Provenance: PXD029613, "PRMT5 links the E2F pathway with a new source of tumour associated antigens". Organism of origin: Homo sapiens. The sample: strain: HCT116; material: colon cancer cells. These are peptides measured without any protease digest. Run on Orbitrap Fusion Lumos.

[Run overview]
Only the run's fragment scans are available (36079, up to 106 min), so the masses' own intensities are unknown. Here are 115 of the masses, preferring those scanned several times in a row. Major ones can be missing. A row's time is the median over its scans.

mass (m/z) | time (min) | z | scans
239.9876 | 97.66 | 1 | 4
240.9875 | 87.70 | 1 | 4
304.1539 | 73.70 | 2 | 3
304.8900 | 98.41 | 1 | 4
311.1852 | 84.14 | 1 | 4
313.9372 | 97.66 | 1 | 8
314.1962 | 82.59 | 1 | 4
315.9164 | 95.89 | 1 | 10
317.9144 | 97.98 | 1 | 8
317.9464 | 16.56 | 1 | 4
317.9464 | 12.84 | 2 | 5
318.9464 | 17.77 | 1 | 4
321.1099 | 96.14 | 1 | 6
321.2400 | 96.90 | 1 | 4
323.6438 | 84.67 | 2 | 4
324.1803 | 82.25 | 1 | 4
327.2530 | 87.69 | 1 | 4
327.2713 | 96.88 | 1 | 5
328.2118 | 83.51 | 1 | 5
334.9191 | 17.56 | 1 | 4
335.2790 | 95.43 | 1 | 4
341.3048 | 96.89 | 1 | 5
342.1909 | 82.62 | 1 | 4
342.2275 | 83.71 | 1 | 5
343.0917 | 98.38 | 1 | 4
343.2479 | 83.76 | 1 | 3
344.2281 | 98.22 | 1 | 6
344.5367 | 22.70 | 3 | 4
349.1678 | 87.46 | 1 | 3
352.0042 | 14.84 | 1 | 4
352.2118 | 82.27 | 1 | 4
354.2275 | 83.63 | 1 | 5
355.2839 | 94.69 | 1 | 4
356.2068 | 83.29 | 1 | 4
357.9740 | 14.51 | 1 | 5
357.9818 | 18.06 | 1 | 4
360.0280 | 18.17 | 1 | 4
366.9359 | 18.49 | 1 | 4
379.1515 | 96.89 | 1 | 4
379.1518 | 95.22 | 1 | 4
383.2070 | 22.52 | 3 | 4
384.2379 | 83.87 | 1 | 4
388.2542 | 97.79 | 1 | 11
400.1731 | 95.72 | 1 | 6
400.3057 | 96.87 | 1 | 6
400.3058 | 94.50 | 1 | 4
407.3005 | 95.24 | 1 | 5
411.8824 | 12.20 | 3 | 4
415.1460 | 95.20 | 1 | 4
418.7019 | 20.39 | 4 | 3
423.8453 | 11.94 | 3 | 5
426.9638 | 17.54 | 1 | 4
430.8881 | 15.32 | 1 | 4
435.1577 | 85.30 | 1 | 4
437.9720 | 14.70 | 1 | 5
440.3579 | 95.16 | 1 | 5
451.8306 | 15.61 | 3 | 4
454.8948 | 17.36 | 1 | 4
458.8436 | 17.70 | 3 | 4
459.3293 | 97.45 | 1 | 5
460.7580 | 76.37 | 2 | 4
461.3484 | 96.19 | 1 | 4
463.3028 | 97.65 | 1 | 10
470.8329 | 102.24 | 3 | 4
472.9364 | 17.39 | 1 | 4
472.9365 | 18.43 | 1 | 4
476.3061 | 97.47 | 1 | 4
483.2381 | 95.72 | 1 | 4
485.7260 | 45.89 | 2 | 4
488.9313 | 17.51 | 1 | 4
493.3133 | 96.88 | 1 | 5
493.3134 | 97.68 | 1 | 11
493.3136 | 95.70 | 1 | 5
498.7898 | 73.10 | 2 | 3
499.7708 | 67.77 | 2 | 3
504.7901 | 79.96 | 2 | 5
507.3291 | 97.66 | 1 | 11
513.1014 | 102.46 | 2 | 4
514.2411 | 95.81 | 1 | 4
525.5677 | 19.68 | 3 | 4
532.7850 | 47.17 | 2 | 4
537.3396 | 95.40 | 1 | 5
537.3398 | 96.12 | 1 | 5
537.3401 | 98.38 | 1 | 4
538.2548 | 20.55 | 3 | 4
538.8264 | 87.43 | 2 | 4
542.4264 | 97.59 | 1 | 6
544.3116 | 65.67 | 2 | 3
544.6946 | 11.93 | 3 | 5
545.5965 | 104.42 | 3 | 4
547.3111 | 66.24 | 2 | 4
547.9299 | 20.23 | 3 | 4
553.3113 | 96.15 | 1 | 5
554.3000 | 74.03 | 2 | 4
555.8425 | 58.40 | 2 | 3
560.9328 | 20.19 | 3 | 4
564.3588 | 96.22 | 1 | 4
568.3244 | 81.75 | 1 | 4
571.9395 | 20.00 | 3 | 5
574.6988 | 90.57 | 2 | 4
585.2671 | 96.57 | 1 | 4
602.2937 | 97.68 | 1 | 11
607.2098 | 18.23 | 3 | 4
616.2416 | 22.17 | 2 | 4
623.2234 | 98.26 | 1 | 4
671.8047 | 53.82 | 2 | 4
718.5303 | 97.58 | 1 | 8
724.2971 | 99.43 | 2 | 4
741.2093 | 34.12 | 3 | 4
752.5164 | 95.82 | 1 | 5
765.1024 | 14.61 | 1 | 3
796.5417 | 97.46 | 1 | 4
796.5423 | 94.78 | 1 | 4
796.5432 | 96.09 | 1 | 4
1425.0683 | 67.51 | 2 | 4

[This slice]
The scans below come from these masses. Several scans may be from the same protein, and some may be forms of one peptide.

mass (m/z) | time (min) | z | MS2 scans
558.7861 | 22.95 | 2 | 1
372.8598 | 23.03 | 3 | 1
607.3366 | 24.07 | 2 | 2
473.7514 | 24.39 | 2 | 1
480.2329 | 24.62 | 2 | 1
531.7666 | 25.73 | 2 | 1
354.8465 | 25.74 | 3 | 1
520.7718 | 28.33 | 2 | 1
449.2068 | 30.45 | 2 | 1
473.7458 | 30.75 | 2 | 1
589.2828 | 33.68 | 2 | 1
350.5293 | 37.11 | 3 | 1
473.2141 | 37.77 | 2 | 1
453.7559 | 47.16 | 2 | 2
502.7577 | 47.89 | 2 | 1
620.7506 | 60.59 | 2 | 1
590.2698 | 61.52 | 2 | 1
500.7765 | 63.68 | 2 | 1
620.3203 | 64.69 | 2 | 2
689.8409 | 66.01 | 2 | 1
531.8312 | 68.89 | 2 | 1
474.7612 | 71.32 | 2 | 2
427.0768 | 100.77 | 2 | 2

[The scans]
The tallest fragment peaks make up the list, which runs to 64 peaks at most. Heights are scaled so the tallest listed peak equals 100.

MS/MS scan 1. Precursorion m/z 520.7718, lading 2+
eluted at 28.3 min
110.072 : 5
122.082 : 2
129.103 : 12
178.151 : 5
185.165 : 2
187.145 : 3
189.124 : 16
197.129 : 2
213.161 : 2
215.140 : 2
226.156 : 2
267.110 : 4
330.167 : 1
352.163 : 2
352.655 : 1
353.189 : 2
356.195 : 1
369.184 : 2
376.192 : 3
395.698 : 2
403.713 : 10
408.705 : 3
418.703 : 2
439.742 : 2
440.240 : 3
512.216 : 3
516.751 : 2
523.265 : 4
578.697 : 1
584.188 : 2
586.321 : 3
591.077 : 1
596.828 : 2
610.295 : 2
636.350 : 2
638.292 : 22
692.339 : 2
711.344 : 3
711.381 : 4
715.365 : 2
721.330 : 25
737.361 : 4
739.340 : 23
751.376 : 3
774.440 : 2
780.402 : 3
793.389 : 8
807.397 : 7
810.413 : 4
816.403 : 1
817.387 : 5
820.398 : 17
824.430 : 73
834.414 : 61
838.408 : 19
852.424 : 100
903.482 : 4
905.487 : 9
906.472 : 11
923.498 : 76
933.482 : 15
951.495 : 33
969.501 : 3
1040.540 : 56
Peak assignments: 110.072 (imm(H)); 185.165 (internal LV-CO); 187.145 (internal TL-CO); 189.124 (y2); 197.129 (internal TL-H2O); 213.161 (internal LV); 215.140 (internal TL); 267.110 (b2); 330.167 (internal DTL); 523.265 (b4); 610.295 (a5); 638.292 (b5); 711.344 (a6); 721.330 (b6-H2O); 739.340 (b6); 774.440 (y7); 824.430 (a7); 834.414 (b7-H2O); 852.424 (b7); 903.482 (y8); 923.498 (a8); 933.482 (b8-H2O); 951.495 (b8); 1040.540 (precursor)
Peptide call: HEKQDTLVA
How sure: very high, 98%
Source protein: RUN and FYVE domain-containing protein 1 (RUFY1, Q96T51)

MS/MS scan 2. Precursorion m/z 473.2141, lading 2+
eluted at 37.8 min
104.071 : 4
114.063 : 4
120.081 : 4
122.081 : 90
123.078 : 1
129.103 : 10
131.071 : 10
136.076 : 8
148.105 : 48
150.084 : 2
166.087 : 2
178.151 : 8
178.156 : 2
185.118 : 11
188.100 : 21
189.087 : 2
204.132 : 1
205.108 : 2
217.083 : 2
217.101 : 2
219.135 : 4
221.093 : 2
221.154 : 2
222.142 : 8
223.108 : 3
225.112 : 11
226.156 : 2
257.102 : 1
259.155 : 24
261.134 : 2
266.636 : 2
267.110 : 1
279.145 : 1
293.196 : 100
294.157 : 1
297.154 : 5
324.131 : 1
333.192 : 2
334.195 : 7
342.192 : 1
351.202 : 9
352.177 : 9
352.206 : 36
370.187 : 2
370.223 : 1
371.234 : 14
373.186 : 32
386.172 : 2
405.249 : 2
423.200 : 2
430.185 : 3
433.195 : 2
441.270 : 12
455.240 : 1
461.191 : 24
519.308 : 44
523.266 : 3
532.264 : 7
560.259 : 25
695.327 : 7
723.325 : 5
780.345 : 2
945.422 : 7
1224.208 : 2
Peak assignments: 120.081 (imm(F)); 136.076 (imm(Y)); 166.087 (y1); 223.108 (y2); 267.110 (b2); 324.131 (b3); 386.172 (y3); 433.195 (a4); 461.191 (b4); 532.264 (a5); 560.259 (b5); 695.327 (a6); 723.325 (b6); 780.345 (b7); 945.422 (precursor)
Peptide call: HEGHVYGF
How sure: high, 90%
Source protein: Regulator of chromosome condensation (RCC1, P18754)

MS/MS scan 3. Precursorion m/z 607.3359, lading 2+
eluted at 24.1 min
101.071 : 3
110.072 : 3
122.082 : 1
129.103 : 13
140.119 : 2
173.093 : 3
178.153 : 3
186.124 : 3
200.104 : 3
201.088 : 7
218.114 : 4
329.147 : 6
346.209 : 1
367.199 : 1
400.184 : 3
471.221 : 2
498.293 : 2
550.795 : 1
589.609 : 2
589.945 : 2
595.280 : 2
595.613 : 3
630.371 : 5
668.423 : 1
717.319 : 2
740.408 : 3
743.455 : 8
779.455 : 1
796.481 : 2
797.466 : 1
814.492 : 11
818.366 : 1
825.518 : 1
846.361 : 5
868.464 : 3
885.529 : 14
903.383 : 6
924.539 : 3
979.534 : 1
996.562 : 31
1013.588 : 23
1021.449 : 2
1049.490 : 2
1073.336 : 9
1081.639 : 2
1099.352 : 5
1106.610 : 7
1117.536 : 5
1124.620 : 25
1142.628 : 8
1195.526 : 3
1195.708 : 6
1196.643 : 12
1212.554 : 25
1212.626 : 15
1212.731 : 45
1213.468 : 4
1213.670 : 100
Peak assignments: 101.071 (imm(Q)); 173.093 (a2); 200.104 (y2-H2O); 201.088 (b2); 218.114 (y2); 329.147 (b3); 346.209 (y3); 400.184 (b4); 471.221 (b5); 630.371 (y5); 740.408 (b7); 743.455 (y6); 797.466 (y7-NH3); 814.492 (y7); 868.464 (b8); 885.529 (y8); 979.534 (b9-NH3); 996.562 (b9); 1013.588 (y9); 1106.610 (b10-H2O); 1124.620 (b10); 1142.628 (y10); 1213.670 (precursor)
Peptide call: AEQAALRQKQA
How sure: very high, 99%
Source protein: Plectin (PLEC, Q15149)

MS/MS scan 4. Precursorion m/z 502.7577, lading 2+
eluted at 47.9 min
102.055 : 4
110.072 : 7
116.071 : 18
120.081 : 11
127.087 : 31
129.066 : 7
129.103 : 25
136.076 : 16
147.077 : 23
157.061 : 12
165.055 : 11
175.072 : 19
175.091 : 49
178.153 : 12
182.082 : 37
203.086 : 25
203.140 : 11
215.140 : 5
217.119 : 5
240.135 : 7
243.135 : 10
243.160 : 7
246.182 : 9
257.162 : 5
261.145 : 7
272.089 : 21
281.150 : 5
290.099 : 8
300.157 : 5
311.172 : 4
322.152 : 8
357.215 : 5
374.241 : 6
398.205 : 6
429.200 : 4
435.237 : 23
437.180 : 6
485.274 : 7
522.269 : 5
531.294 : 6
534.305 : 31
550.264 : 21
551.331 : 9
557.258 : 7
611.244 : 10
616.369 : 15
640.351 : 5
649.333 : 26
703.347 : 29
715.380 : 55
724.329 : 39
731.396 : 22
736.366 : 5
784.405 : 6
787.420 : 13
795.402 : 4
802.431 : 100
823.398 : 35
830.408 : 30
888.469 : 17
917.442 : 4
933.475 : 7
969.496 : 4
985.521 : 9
Peak assignments: 102.055 (imm(E)); 175.091 (a2); 203.086 (b2); 246.182 (y2); 300.157 (internal ADL); 357.215 (y3-NH3); 374.241 (y3); 429.200 (internal ADLE); 485.274 (y4-H2O); 616.369 (y5); 731.396 (y6); 802.431 (y7); 933.475 (y8)
Peptide call: AMADLEQKV
How sure: very high, 99%
Source protein: TNF receptor-associated factor 2 (TRAF2, Q12933)
Probably co-isolated: SSDPSHLVY, 2+, precursor 502.74. Ions: 175.072 (b2); 182.082 (y1); 281.150 (y2); 290.099 (b3); 531.294 (y4); 611.244 (b6); 715.380 (y6); 724.329 (b7); 823.398 (b8); 830.408 (y7); 917.442 (y8)

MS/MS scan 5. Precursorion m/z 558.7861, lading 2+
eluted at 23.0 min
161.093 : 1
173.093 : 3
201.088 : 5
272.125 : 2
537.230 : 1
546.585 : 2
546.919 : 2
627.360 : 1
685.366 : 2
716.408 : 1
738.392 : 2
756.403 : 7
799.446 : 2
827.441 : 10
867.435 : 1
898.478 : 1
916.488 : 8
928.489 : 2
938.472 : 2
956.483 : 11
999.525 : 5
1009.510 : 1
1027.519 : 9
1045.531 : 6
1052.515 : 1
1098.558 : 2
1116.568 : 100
Peak assignments: 161.093 (y2); 173.093 (a2); 201.088 (b2); 272.125 (b3); 685.366 (b6); 716.408 (y7); 738.392 (b7-H2O); 756.403 (b7); 799.446 (a8); 827.441 (b8); 898.478 (y9-H2O); 916.488 (y9); 928.489 (a9); 938.472 (b9-H2O); 956.483 (b9); 999.525 (a10); 1009.510 (b10-H2O); 1027.519 (b10); 1045.531 (y10); 1116.568 (precursor)
Peptide call: AEAERKAAEAA
How sure: very high, 99%
Source protein: MORF4 family associated protein 1 like 2 (MRFAP1L2, B2RBV5)

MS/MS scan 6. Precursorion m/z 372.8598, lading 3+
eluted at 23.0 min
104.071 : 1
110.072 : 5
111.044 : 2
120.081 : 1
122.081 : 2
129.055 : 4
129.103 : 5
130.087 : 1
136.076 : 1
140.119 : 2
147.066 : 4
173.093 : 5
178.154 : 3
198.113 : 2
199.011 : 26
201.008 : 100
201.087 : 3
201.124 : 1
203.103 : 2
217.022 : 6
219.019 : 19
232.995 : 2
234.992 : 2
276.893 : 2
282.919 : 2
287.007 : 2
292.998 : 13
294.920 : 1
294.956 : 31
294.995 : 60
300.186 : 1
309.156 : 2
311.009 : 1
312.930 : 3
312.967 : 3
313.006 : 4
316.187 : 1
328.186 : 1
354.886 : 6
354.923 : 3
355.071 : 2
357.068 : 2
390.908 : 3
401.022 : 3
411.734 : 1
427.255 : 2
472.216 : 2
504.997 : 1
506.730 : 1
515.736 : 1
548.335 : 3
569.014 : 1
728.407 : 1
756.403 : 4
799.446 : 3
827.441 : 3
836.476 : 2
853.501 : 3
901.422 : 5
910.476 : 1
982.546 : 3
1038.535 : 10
The same neutral mass as scan 5, at another charge and at about the same time. Recurring here: scan 5's b2, b7 and b8.
Peak assignments: 173.093 (a2); 201.087 (b2); 728.407 (a7); 756.403 (b7); 799.446 (a8); 827.441 (b8)
Peptide call: AEAERKAAEAA
How sure: moderate, 80%
Source protein: MORF4 family associated protein 1 like 2 (MRFAP1L2, B2RBV5), if the peptide is right

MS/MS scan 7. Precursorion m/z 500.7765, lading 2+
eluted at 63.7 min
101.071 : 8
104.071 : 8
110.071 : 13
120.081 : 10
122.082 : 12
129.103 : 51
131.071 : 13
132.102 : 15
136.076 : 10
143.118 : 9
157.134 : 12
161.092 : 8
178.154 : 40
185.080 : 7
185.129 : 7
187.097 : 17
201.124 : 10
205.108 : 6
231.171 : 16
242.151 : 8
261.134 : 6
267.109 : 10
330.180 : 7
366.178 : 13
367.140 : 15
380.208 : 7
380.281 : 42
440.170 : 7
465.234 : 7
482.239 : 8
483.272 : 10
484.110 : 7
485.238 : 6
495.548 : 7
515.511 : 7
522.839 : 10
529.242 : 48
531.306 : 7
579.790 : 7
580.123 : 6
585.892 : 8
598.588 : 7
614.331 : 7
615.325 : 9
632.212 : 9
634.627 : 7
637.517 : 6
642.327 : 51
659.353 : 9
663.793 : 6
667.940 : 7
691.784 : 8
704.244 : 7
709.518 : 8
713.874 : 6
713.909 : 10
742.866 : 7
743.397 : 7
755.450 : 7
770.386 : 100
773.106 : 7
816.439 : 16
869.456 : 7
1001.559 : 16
Peak assignments: 101.071 (imm(Q)); 110.071 (imm(H)); 132.102 (y1); 136.076 (imm(Y)); 231.171 (y2); 267.109 (b2); 366.178 (b3); 529.242 (b4); 614.331 (a5); 642.327 (b5); 770.386 (b6); 869.456 (b7)
Peptide call: HEVYLQVL
How sure: high, 95%
Source protein: mRNA-decapping enzyme 1A (DCP1A, Q9NPI6)

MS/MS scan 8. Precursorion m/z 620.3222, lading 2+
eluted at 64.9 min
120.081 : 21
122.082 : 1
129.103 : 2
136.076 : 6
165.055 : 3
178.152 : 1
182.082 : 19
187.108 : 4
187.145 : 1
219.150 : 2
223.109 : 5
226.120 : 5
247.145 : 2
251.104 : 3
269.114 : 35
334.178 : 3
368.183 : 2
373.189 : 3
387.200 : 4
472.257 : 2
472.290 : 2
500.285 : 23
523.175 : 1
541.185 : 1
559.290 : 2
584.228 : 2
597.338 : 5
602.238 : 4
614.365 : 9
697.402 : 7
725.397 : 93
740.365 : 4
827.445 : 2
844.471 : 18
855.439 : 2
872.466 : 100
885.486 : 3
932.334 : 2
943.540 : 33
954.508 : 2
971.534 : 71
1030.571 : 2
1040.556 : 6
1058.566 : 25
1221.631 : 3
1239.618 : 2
Peak assignments: 120.081 (imm(F)); 136.076 (imm(Y)); 182.082 (y1); 187.108 (internal VS); 219.150 (internal FV-CO); 226.120 (internal PQ); 247.145 (internal FV); 251.104 (y2-H2O); 269.114 (y2); 334.178 (internal FVS); 368.183 (y3); 373.189 (internal PQF); 387.200 (b3); 472.257 (internal PQFV); 472.290 (a4); 500.285 (b4); 559.290 (internal PQFVS); 597.338 (b5); 697.402 (a6); 725.397 (b6); 740.365 (y6); 844.471 (a7); 855.439 (b7-NH3); 872.466 (b7); 943.540 (a8); 954.508 (b8-NH3); 971.534 (b8); 1030.571 (a9); 1040.556 (b9-H2O); 1058.566 (b9)
Peptide call: RTELPQFVSY
How sure: very high, 99%
Source protein: Tubulin--tyrosine ligase-like protein 12 (TTLL12, Q14166)

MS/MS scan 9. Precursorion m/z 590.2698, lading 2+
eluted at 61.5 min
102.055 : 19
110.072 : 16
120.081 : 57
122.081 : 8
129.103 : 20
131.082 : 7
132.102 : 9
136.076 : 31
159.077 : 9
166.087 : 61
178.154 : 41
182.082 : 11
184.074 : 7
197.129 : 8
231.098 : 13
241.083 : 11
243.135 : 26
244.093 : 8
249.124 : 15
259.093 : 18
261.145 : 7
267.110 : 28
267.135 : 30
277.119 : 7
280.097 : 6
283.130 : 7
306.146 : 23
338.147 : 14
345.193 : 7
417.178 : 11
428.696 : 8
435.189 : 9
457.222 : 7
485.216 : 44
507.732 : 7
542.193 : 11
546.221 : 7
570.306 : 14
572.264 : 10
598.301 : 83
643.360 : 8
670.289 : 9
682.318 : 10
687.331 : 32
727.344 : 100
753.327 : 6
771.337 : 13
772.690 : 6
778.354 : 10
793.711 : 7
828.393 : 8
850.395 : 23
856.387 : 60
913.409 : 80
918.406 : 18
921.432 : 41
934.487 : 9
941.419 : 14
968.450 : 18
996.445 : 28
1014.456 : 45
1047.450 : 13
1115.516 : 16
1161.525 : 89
Peak assignments: 102.055 (imm(E)); 110.072 (imm(H)); 120.081 (imm(F)); 131.082 (internal GT-CO); 159.077 (internal GT); 166.087 (y1); 231.098 (internal EE-CO); 241.083 (internal EE-H2O); 243.135 (internal IE); 249.124 (y2-H2O); 259.093 (internal EE); 267.110 (b2); 267.135 (y2); 306.146 (y3-H2O); 338.147 (b3); 428.696 (b7²⁺); 435.189 (y4-H2O); 457.222 (a4); 485.216 (b4); 507.732 (b9²⁺); 570.306 (a5); 598.301 (b5); 727.344 (b6); 828.393 (a7); 856.387 (b7); 913.409 (b8); 996.445 (b9-H2O); 1014.456 (b9)
Peptide call: HEAFIEEGTF
How sure: very high, 99%
Source protein: S-adenosylmethionine synthase isoform type-2 (MAT2A, P31153)

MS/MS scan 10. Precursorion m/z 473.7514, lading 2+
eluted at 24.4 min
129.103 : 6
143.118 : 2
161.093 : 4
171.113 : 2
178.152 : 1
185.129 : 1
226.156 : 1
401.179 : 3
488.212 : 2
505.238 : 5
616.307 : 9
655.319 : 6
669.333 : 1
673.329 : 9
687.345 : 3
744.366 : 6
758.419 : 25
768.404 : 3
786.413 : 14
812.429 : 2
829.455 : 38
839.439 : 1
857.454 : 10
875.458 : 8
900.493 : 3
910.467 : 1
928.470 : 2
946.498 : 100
Peak assignments: 161.093 (y2); 401.179 (b3); 488.212 (b4); 616.307 (b5); 655.319 (b6-H2O); 673.329 (b6); 758.419 (a7); 768.404 (b7-H2O); 786.413 (b7); 829.455 (a8); 839.439 (b8-H2O); 857.454 (b8); 946.498 (precursor)
Peptide call: REDSKGLAA
How sure: very high, 99%
Source protein: Smoothelin (SMTN, P53814)

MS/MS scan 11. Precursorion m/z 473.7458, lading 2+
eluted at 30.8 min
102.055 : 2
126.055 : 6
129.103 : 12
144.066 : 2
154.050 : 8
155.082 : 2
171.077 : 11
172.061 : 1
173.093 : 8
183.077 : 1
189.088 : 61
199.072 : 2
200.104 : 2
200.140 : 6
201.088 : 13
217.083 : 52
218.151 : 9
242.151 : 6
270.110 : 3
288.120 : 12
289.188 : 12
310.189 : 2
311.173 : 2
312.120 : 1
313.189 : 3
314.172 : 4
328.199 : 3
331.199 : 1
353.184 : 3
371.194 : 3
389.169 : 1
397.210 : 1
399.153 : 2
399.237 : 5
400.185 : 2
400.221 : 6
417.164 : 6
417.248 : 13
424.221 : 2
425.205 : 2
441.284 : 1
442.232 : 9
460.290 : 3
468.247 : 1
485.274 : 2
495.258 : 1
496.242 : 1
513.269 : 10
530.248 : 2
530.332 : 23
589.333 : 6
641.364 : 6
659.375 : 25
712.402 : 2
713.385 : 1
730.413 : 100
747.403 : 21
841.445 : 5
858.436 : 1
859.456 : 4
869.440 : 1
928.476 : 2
Peak assignments: 102.055 (imm(E)); 173.093 (internal EA-CO); 183.077 (internal EA-H2O); 189.088 (a2); 199.072 (b2-H2O); 200.104 (internal QA); 200.140 (y2-H2O); 201.088 (internal EA); 217.083 (b2); 218.151 (y2); 242.151 (internal IQ); 270.110 (b3-H2O); 288.120 (b3); 289.188 (y3); 313.189 (internal IQA); 314.172 (internal AEI); 328.199 (internal QAK); 353.184 (internal EIQ-H2O); 371.194 (internal EIQ); 389.169 (a4); 399.153 (b4-H2O); 399.237 (y4-H2O); 400.221 (y4-NH3); 417.164 (b4); 417.248 (y4); 441.284 (internal IQAK); 442.232 (internal AEIQ); 530.248 (b5); 530.332 (y5); 641.364 (y6-H2O); 659.375 (y6); 712.402 (y7-H2O); 713.385 (y7-NH3); 730.413 (y7); 841.445 (y8-H2O); 859.456 (y8)
Peptide call: SEAEIQAKA
How sure: very high, 99%
Source protein: Plectin (PLEC, Q15149)

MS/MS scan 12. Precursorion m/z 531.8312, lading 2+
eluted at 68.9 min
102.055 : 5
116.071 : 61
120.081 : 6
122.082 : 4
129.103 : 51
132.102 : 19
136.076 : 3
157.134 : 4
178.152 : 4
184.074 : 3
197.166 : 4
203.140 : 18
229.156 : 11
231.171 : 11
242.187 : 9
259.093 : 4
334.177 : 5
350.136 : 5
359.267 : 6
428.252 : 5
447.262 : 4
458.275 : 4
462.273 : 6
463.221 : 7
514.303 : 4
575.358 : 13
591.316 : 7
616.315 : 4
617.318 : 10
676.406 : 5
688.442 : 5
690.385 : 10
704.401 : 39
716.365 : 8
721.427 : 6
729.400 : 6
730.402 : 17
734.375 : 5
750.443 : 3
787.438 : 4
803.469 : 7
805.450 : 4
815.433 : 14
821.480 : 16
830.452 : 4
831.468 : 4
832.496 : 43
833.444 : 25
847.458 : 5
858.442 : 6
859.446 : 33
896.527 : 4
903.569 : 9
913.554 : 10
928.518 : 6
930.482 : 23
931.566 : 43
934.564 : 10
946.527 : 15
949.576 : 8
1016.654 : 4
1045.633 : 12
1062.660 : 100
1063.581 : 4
Peak assignments: 132.102 (y1); 136.076 (imm(Y)); 231.171 (y2); 242.187 (b2); 350.136 (internal ADY); 359.267 (y3); 428.252 (b4); 463.221 (internal LADY); 591.316 (b5); 676.406 (a6); 704.401 (b6); 750.443 (y6); 803.469 (y7-H2O); 821.480 (y7); 832.496 (b7); 903.569 (a8); 913.554 (b8-H2O); 931.566 (b8); 934.564 (y8); 1062.660 (precursor)
Peptide call: KLADYLKVL
How sure: very high, 99%
Source protein: RUN and FYVE domain-containing protein 1 (RUFY1, Q96T51)

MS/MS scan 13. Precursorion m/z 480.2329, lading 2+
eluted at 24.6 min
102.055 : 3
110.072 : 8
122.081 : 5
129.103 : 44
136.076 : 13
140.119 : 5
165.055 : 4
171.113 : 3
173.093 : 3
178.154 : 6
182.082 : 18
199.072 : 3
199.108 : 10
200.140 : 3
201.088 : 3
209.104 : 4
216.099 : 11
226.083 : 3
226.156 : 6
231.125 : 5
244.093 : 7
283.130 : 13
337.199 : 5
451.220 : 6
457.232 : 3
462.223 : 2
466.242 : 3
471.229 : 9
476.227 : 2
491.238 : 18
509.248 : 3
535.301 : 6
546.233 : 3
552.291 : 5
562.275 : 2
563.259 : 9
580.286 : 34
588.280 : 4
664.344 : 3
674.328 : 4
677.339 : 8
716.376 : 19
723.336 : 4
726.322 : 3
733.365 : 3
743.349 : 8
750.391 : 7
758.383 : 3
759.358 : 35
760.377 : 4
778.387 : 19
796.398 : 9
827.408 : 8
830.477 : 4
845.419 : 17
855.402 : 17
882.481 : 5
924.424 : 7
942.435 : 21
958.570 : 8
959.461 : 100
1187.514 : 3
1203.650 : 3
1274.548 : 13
Peak assignments: 102.055 (imm(E)); 110.072 (imm(H)); 136.076 (imm(Y)); 182.082 (y1); 216.099 (a2); 226.083 (b2-H2O); 244.093 (b2); 283.130 (y2); 337.199 (internal KHA); 451.220 (y4); 466.242 (internal EKHA); 471.229 (precursor-H2O²⁺); 491.238 (b4-H2O); 509.248 (b4); 552.291 (a5); 562.275 (b5-H2O); 563.259 (b5-NH3); 580.286 (b5); 588.280 (y5); 677.339 (b6); 716.376 (y6); 750.391 (a7); 760.377 (b7-H2O); 778.387 (b7); 827.408 (y7-H2O); 845.419 (y7); 959.461 (precursor)
Peptide call: NEKHAPTY
How sure: very high, 99%
Source protein: mRNA-decapping enzyme 1A (DCP1A, Q9NPI6)

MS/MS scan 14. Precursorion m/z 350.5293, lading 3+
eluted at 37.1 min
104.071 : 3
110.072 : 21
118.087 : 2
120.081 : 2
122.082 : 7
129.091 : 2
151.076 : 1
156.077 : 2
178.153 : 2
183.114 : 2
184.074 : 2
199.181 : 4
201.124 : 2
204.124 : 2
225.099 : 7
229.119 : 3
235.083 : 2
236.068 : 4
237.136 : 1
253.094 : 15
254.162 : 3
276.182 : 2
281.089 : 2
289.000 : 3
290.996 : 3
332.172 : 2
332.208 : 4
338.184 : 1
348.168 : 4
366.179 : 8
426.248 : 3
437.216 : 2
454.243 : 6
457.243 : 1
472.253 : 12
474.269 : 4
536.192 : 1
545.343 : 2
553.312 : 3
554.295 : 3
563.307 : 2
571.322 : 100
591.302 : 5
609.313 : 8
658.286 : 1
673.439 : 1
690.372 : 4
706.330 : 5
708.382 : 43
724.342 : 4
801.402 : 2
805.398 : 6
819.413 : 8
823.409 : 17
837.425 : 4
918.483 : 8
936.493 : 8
Peak assignments: 110.072 (imm(H)); 118.087 (y1); 199.181 (a2); 225.099 (internal DH-CO); 229.119 (y2-H2O); 253.094 (internal DH); 254.162 (internal PR); 366.179 (internal LDH); 454.243 (internal PRAE); 457.243 (y4-NH3); 474.269 (y4); 553.312 (y5-H2O); 554.295 (y5-NH3); 571.322 (y5); 690.372 (y6-H2O); 708.382 (y6); 805.398 (y7-H2O); 823.409 (y7); 918.483 (y8-H2O); 936.493 (y8)
Peptide call: LLDHPRAEV
How sure: very high, 99%
Source protein: Splicing regulator ARVCF (ARVCF, O00192)

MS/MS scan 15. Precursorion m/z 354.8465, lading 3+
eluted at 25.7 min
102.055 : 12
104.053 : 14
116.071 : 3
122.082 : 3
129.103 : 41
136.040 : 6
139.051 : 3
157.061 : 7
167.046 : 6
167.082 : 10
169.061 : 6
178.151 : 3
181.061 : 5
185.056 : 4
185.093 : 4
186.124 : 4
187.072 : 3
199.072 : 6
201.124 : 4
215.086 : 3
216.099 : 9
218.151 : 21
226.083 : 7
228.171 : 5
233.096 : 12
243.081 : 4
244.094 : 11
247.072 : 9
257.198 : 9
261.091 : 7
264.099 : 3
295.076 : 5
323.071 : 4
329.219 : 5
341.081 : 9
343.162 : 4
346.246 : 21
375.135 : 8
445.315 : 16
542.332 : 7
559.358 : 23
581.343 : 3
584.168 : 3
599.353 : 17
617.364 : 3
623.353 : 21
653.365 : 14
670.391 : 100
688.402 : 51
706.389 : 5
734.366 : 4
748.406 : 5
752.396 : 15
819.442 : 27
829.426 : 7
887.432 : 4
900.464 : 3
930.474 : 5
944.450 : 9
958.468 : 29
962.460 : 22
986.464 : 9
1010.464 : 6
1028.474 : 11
Peak assignments: 102.055 (imm(E)); 104.053 (imm(M)); 201.124 (y2-NH3); 216.099 (a2); 218.151 (y2); 226.083 (b2-H2O); 228.171 (internal VK); 233.096 (internal EM-CO); 243.081 (internal EM-H2O); 244.094 (b2); 257.198 (internal KK); 261.091 (internal EM); 329.219 (y3-NH3); 343.162 (internal ENV); 346.246 (y3); 375.135 (b3); 445.315 (y4); 542.332 (y5-NH3); 559.358 (y5); 670.391 (y6-H2O); 688.402 (y6); 819.442 (y7); 930.474 (y8-H2O)
Peptide call: NEMENVKKA
How sure: very high, 99%
Source protein: Lethal(3)malignant brain tumor-like protein 3 (L3MBTL3, Q96JM7)

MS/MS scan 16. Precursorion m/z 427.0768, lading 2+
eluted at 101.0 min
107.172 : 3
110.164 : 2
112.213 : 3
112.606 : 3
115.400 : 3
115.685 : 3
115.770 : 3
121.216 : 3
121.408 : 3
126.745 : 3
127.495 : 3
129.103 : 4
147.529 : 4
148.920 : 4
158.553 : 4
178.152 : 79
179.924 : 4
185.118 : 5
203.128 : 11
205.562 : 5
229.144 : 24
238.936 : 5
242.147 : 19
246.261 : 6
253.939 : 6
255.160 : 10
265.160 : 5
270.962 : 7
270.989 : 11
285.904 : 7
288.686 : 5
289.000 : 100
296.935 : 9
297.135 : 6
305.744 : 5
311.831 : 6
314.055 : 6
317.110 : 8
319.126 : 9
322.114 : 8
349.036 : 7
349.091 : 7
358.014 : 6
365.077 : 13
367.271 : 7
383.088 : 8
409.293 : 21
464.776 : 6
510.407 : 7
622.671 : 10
Peak assignments: nothing assigned
Peptide call: unknown

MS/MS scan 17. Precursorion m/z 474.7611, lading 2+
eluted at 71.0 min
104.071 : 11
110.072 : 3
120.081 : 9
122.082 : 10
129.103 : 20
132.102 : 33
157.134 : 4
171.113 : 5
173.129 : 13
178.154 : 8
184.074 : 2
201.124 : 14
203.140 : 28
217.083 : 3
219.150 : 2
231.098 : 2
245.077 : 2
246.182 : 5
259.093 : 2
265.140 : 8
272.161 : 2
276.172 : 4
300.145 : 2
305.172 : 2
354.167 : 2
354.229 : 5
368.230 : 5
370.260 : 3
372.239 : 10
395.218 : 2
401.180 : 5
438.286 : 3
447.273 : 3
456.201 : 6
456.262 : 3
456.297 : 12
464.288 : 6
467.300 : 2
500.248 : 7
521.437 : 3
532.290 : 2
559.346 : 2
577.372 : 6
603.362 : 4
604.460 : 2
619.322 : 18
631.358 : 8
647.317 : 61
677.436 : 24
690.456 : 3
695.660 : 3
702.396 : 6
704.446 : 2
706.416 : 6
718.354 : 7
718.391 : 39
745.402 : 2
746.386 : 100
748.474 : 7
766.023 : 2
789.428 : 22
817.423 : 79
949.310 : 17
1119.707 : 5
Peak assignments: 120.081 (imm(F)); 132.102 (y1); 171.113 (internal VA); 203.140 (y2); 217.083 (a2); 245.077 (b2); 401.180 (b3); 500.248 (b4); 532.290 (internal ERVF); 619.322 (a5); 647.317 (b5); 704.446 (y6); 718.391 (a6); 746.386 (b6); 789.428 (a7); 817.423 (b7)
Peptide call: DERVFVAL
How sure: very high, 99%
Source protein: Dolichyl-diphosphooligosaccharide--protein glycosyltransferase subunit STT3B (STT3B, Q8TCJ2)

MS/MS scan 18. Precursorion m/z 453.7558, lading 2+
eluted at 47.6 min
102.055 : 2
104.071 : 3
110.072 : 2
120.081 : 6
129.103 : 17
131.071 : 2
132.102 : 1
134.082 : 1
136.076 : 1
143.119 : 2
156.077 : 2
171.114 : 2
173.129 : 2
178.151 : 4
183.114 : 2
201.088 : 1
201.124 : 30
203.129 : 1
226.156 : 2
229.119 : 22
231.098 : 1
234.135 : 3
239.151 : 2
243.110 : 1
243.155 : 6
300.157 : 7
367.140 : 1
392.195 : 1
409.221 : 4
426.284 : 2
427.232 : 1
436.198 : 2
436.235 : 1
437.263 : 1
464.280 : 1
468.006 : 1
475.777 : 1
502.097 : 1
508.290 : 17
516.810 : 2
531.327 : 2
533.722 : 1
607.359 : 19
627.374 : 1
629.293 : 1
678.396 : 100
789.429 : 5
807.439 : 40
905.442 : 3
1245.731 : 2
Peak assignments: 102.055 (imm(E)); 120.081 (imm(F)); 143.119 (internal AV-CO); 171.114 (internal AV); 201.088 (internal EA); 201.124 (a2); 229.119 (b2); 300.157 (b3); 392.195 (y3-NH3); 409.221 (y3); 426.284 (internal AVVR); 508.290 (y4); 607.359 (y5); 678.396 (y6); 789.429 (y7-H2O); 807.439 (y7)
Peptide call: VEAVVRSF
How sure: very high, 99%
Source protein: LIX1-like protein (LIX1L, Q8IVB5)

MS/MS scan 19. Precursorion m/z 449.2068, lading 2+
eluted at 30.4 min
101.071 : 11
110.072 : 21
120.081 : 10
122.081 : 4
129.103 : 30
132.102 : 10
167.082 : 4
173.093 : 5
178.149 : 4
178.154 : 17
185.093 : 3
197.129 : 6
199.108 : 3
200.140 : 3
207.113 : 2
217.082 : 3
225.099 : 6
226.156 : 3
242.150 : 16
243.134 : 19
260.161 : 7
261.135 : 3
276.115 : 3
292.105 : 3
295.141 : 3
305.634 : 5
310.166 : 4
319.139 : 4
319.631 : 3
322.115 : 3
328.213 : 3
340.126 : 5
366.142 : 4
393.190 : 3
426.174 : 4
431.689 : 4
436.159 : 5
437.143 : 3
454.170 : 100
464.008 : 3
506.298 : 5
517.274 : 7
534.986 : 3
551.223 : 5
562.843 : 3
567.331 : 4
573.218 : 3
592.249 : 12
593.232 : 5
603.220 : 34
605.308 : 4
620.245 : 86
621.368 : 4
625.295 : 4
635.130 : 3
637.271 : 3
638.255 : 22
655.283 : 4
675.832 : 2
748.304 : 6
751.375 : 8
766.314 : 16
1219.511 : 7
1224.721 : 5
Peak assignments: 101.071 (imm(Q)); 110.072 (imm(H)); 132.102 (y1); 167.082 (internal PS-H2O); 185.093 (internal PS); 225.099 (b2); 242.150 (y2-H2O); 243.134 (y2-NH3); 260.161 (y2); 276.115 (b5²⁺); 319.631 (b6²⁺); 322.115 (b3-H2O); 340.126 (b3); 426.174 (a4); 436.159 (b4-H2O); 437.143 (b4-NH3); 454.170 (b4); 551.223 (b5); 620.245 (b6-H2O); 638.255 (b6); 748.304 (b7-H2O); 766.314 (b7)
Peptide call: HSDNPSQL
How sure: very high, 99%
Source protein: 3-keto-steroid reductase/17-beta-hydroxysteroid dehydrogenase 7 (HSD17B7, P56937)

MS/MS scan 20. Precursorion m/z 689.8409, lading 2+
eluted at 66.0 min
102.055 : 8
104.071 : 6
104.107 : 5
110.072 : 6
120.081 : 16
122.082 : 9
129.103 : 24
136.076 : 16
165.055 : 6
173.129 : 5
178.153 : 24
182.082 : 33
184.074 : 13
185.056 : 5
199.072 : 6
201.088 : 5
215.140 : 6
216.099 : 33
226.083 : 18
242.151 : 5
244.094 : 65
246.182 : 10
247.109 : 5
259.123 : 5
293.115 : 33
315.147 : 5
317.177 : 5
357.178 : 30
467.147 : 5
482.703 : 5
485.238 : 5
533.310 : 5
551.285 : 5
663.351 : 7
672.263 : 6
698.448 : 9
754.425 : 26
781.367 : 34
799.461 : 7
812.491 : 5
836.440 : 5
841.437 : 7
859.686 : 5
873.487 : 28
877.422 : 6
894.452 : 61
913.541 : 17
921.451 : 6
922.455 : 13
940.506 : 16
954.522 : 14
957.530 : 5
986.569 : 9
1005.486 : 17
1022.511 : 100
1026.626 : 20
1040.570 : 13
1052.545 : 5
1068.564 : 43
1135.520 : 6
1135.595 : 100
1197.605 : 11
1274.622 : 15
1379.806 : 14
Peak assignments: 102.055 (imm(E)); 136.076 (imm(Y)); 182.082 (y1); 216.099 (a2); 226.083 (b2-H2O); 242.151 (internal LQ); 244.094 (b2); 293.115 (y2-H2O); 315.147 (internal WQ); 357.178 (b3); 485.238 (b4); 754.425 (b6); 781.367 (y5); 877.422 (y6-NH3); 894.452 (y6); 940.506 (b7); 1005.486 (y7-NH3); 1022.511 (y7); 1040.570 (a8); 1068.564 (b8); 1135.595 (y8); 1197.605 (b9)
Peptide call: NELQLRWQEY
How sure: very high, 99%
Source protein: Plectin (PLEC, Q15149)

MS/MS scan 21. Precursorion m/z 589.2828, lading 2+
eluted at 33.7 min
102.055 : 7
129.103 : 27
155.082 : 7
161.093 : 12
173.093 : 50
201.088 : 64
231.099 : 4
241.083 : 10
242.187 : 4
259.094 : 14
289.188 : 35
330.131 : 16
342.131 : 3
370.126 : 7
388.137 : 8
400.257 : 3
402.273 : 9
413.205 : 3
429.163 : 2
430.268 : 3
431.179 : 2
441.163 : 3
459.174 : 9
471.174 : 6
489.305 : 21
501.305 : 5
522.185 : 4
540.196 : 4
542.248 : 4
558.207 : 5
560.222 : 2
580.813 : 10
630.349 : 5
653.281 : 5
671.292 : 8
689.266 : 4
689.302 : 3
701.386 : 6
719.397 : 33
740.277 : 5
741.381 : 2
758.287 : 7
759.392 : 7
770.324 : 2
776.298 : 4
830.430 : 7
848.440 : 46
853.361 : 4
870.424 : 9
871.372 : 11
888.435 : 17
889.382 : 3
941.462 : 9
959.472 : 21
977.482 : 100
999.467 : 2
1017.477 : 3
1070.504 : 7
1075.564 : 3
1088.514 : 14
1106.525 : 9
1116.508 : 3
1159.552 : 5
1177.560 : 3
Peak assignments: 102.055 (imm(E)); 161.093 (y2); 173.093 (a2); 201.088 (b2); 231.099 (internal ET); 241.083 (internal EE-H2O); 242.187 (internal IK); 259.094 (internal EE); 289.188 (y3); 330.131 (b3); 370.126 (internal EEE-H2O); 388.137 (internal EEE); 400.257 (internal SIKA); 402.273 (y4); 430.268 (internal TSIK); 431.179 (a4); 441.163 (b4-H2O); 459.174 (b4); 489.305 (y5); 689.266 (b6); 701.386 (y7-H2O); 719.397 (y7); 758.287 (b7-H2O); 776.298 (b7); 830.430 (y8-H2O); 848.440 (y8); 871.372 (b8-H2O); 889.382 (b8); 959.472 (y9-H2O); 977.482 (y9); 999.467 (b9-H2O); 1017.477 (b9); 1070.504 (b10-H2O); 1088.514 (b10); 1106.525 (y10); 1177.560 (precursor)
Peptide call: AEEEETSIKAA
How sure: very high, 99%
Source protein: WD repeat-containing protein 46 (WDR46, O15213)

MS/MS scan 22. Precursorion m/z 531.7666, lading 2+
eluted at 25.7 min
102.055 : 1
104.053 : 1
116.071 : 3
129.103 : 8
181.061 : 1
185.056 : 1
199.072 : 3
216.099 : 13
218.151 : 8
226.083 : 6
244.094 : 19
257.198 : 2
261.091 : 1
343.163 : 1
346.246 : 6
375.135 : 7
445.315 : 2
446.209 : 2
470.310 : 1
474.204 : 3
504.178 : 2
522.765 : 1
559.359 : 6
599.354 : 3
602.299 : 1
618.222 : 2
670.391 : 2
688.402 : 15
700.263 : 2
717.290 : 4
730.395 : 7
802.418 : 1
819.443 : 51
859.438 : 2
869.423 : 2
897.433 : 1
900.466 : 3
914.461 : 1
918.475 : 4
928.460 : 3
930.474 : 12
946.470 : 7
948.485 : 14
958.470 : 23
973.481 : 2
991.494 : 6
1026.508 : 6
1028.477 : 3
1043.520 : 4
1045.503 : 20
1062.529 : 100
Same neutral mass as scan 15, at another charge and at about the same time. The peaks in common include scan 15's b2, b3, y2, y3, y4, y5, y6 and y7.
Peak assignments: 102.055 (imm(E)); 104.053 (imm(M)); 216.099 (a2); 218.151 (y2); 226.083 (b2-H2O); 244.094 (b2); 257.198 (internal KK); 261.091 (internal EM); 343.163 (internal ENV); 346.246 (y3); 375.135 (b3); 445.315 (y4); 470.310 (internal NVKK); 474.204 (internal MENV); 504.178 (b4); 522.765 (precursor-H2O²⁺); 559.359 (y5); 618.222 (b5); 670.391 (y6-H2O); 688.402 (y6); 700.263 (b6-NH3); 717.290 (b6); 802.418 (y7-NH3); 819.443 (y7); 930.474 (y8-H2O); 948.485 (y8); 973.481 (b8); 1062.529 (precursor)
Peptide call: NEMENVKKA
How sure: very high, 99%
Source protein: Lethal(3)malignant brain tumor-like protein 3 (L3MBTL3, Q96JM7)

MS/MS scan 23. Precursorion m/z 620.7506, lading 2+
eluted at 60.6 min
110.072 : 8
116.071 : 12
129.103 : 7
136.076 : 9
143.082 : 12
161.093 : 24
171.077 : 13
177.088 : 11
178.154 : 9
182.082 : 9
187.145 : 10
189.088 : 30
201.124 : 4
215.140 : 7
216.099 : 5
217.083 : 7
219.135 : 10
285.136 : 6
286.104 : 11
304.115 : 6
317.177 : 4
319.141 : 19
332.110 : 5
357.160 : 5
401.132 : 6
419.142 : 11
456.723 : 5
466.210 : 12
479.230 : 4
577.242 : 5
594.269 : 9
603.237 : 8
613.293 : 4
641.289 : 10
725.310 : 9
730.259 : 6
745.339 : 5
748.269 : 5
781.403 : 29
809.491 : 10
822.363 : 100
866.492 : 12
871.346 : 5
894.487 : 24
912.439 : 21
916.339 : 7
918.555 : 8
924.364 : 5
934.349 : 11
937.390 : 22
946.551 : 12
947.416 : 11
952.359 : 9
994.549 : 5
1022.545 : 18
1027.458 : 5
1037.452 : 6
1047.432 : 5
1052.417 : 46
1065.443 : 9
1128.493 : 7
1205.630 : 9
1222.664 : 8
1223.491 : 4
Peak assignments: 110.072 (imm(H)); 136.076 (imm(Y)); 161.093 (a2); 171.077 (b2-H2O); 182.082 (y1); 189.088 (b2); 217.083 (internal TD); 285.136 (internal FH); 286.104 (b3-H2O); 304.115 (b3); 319.141 (y2); 332.110 (internal TDD); 357.160 (internal PMQ); 401.132 (b4-H2O); 419.142 (b4); 466.210 (y3); 577.242 (y9²⁺); 594.269 (y4); 641.289 (internal PMQFH); 725.310 (y5); 822.363 (y6); 937.390 (y7); 1052.417 (y8)
Peptide call: STDDPMQFHY
How sure: very high, 99%
Source protein: AMP deaminase 3 (AMPD3, Q01432)

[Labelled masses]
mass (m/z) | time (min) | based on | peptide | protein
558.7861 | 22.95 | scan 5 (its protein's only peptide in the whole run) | AEAERKAAEAA | MRFAP1L2 (rests on one peptide)
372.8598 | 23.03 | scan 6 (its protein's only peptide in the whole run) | AEAERKAAEAA (uncertain) | MRFAP1L2, if the peptide is right (rests on one peptide)
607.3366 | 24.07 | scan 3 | AEQAALRQKQA | PLEC
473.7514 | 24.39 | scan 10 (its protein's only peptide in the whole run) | REDSKGLAA | SMTN (rests on one peptide)
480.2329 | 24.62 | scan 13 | NEKHAPTY | DCP1A
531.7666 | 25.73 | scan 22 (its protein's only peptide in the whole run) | NEMENVKKA | L3MBTL3 (rests on one peptide)
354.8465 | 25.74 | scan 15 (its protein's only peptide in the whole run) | NEMENVKKA | L3MBTL3 (rests on one peptide)
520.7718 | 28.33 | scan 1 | HEKQDTLVA | RUFY1
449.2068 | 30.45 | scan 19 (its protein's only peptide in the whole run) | HSDNPSQL | HSD17B7 (rests on one peptide)
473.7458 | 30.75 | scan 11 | SEAEIQAKA | PLEC
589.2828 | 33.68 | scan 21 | AEEEETSIKAA | WDR46
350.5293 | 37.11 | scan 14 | LLDHPRAEV | ARVCF
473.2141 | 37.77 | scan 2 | HEGHVYGF | RCC1
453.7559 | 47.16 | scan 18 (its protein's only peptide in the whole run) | VEAVVRSF | LIX1L (rests on one peptide)
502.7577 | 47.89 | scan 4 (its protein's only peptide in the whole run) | AMADLEQKV | TRAF2 (rests on one peptide)
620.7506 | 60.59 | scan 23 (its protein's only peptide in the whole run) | STDDPMQFHY | AMPD3 (rests on one peptide)
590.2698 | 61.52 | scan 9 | HEAFIEEGTF | MAT2A
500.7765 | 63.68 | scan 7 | HEVYLQVL | DCP1A
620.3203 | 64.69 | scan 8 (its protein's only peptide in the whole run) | RTELPQFVSY | TTLL12 (rests on one peptide)
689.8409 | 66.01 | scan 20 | NELQLRWQEY | PLEC
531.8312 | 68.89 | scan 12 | KLADYLKVL | RUFY1
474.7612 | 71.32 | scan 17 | DERVFVAL | STT3B
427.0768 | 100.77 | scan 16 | unassigned | -

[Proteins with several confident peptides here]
- Scans 1 and 12: 2 peptides of RUN and FYVE domain-containing protein 1 (RUFY1, Q96T51). These scans cover residues 219-227 and 443-451 of its 708 residues.
- Scans 3, 11 and 20: 3 peptides of Plectin (PLEC, Q15149). These scans cover residues 412-421, 1566-1574 and 2289-2299 of its 4684 residues.
- Scans 7 and 13: 2 peptides of mRNA-decapping enzyme 1A (DCP1A, Q9NPI6). These scans cover residues 303-310 and 566-573 of its 582 residues.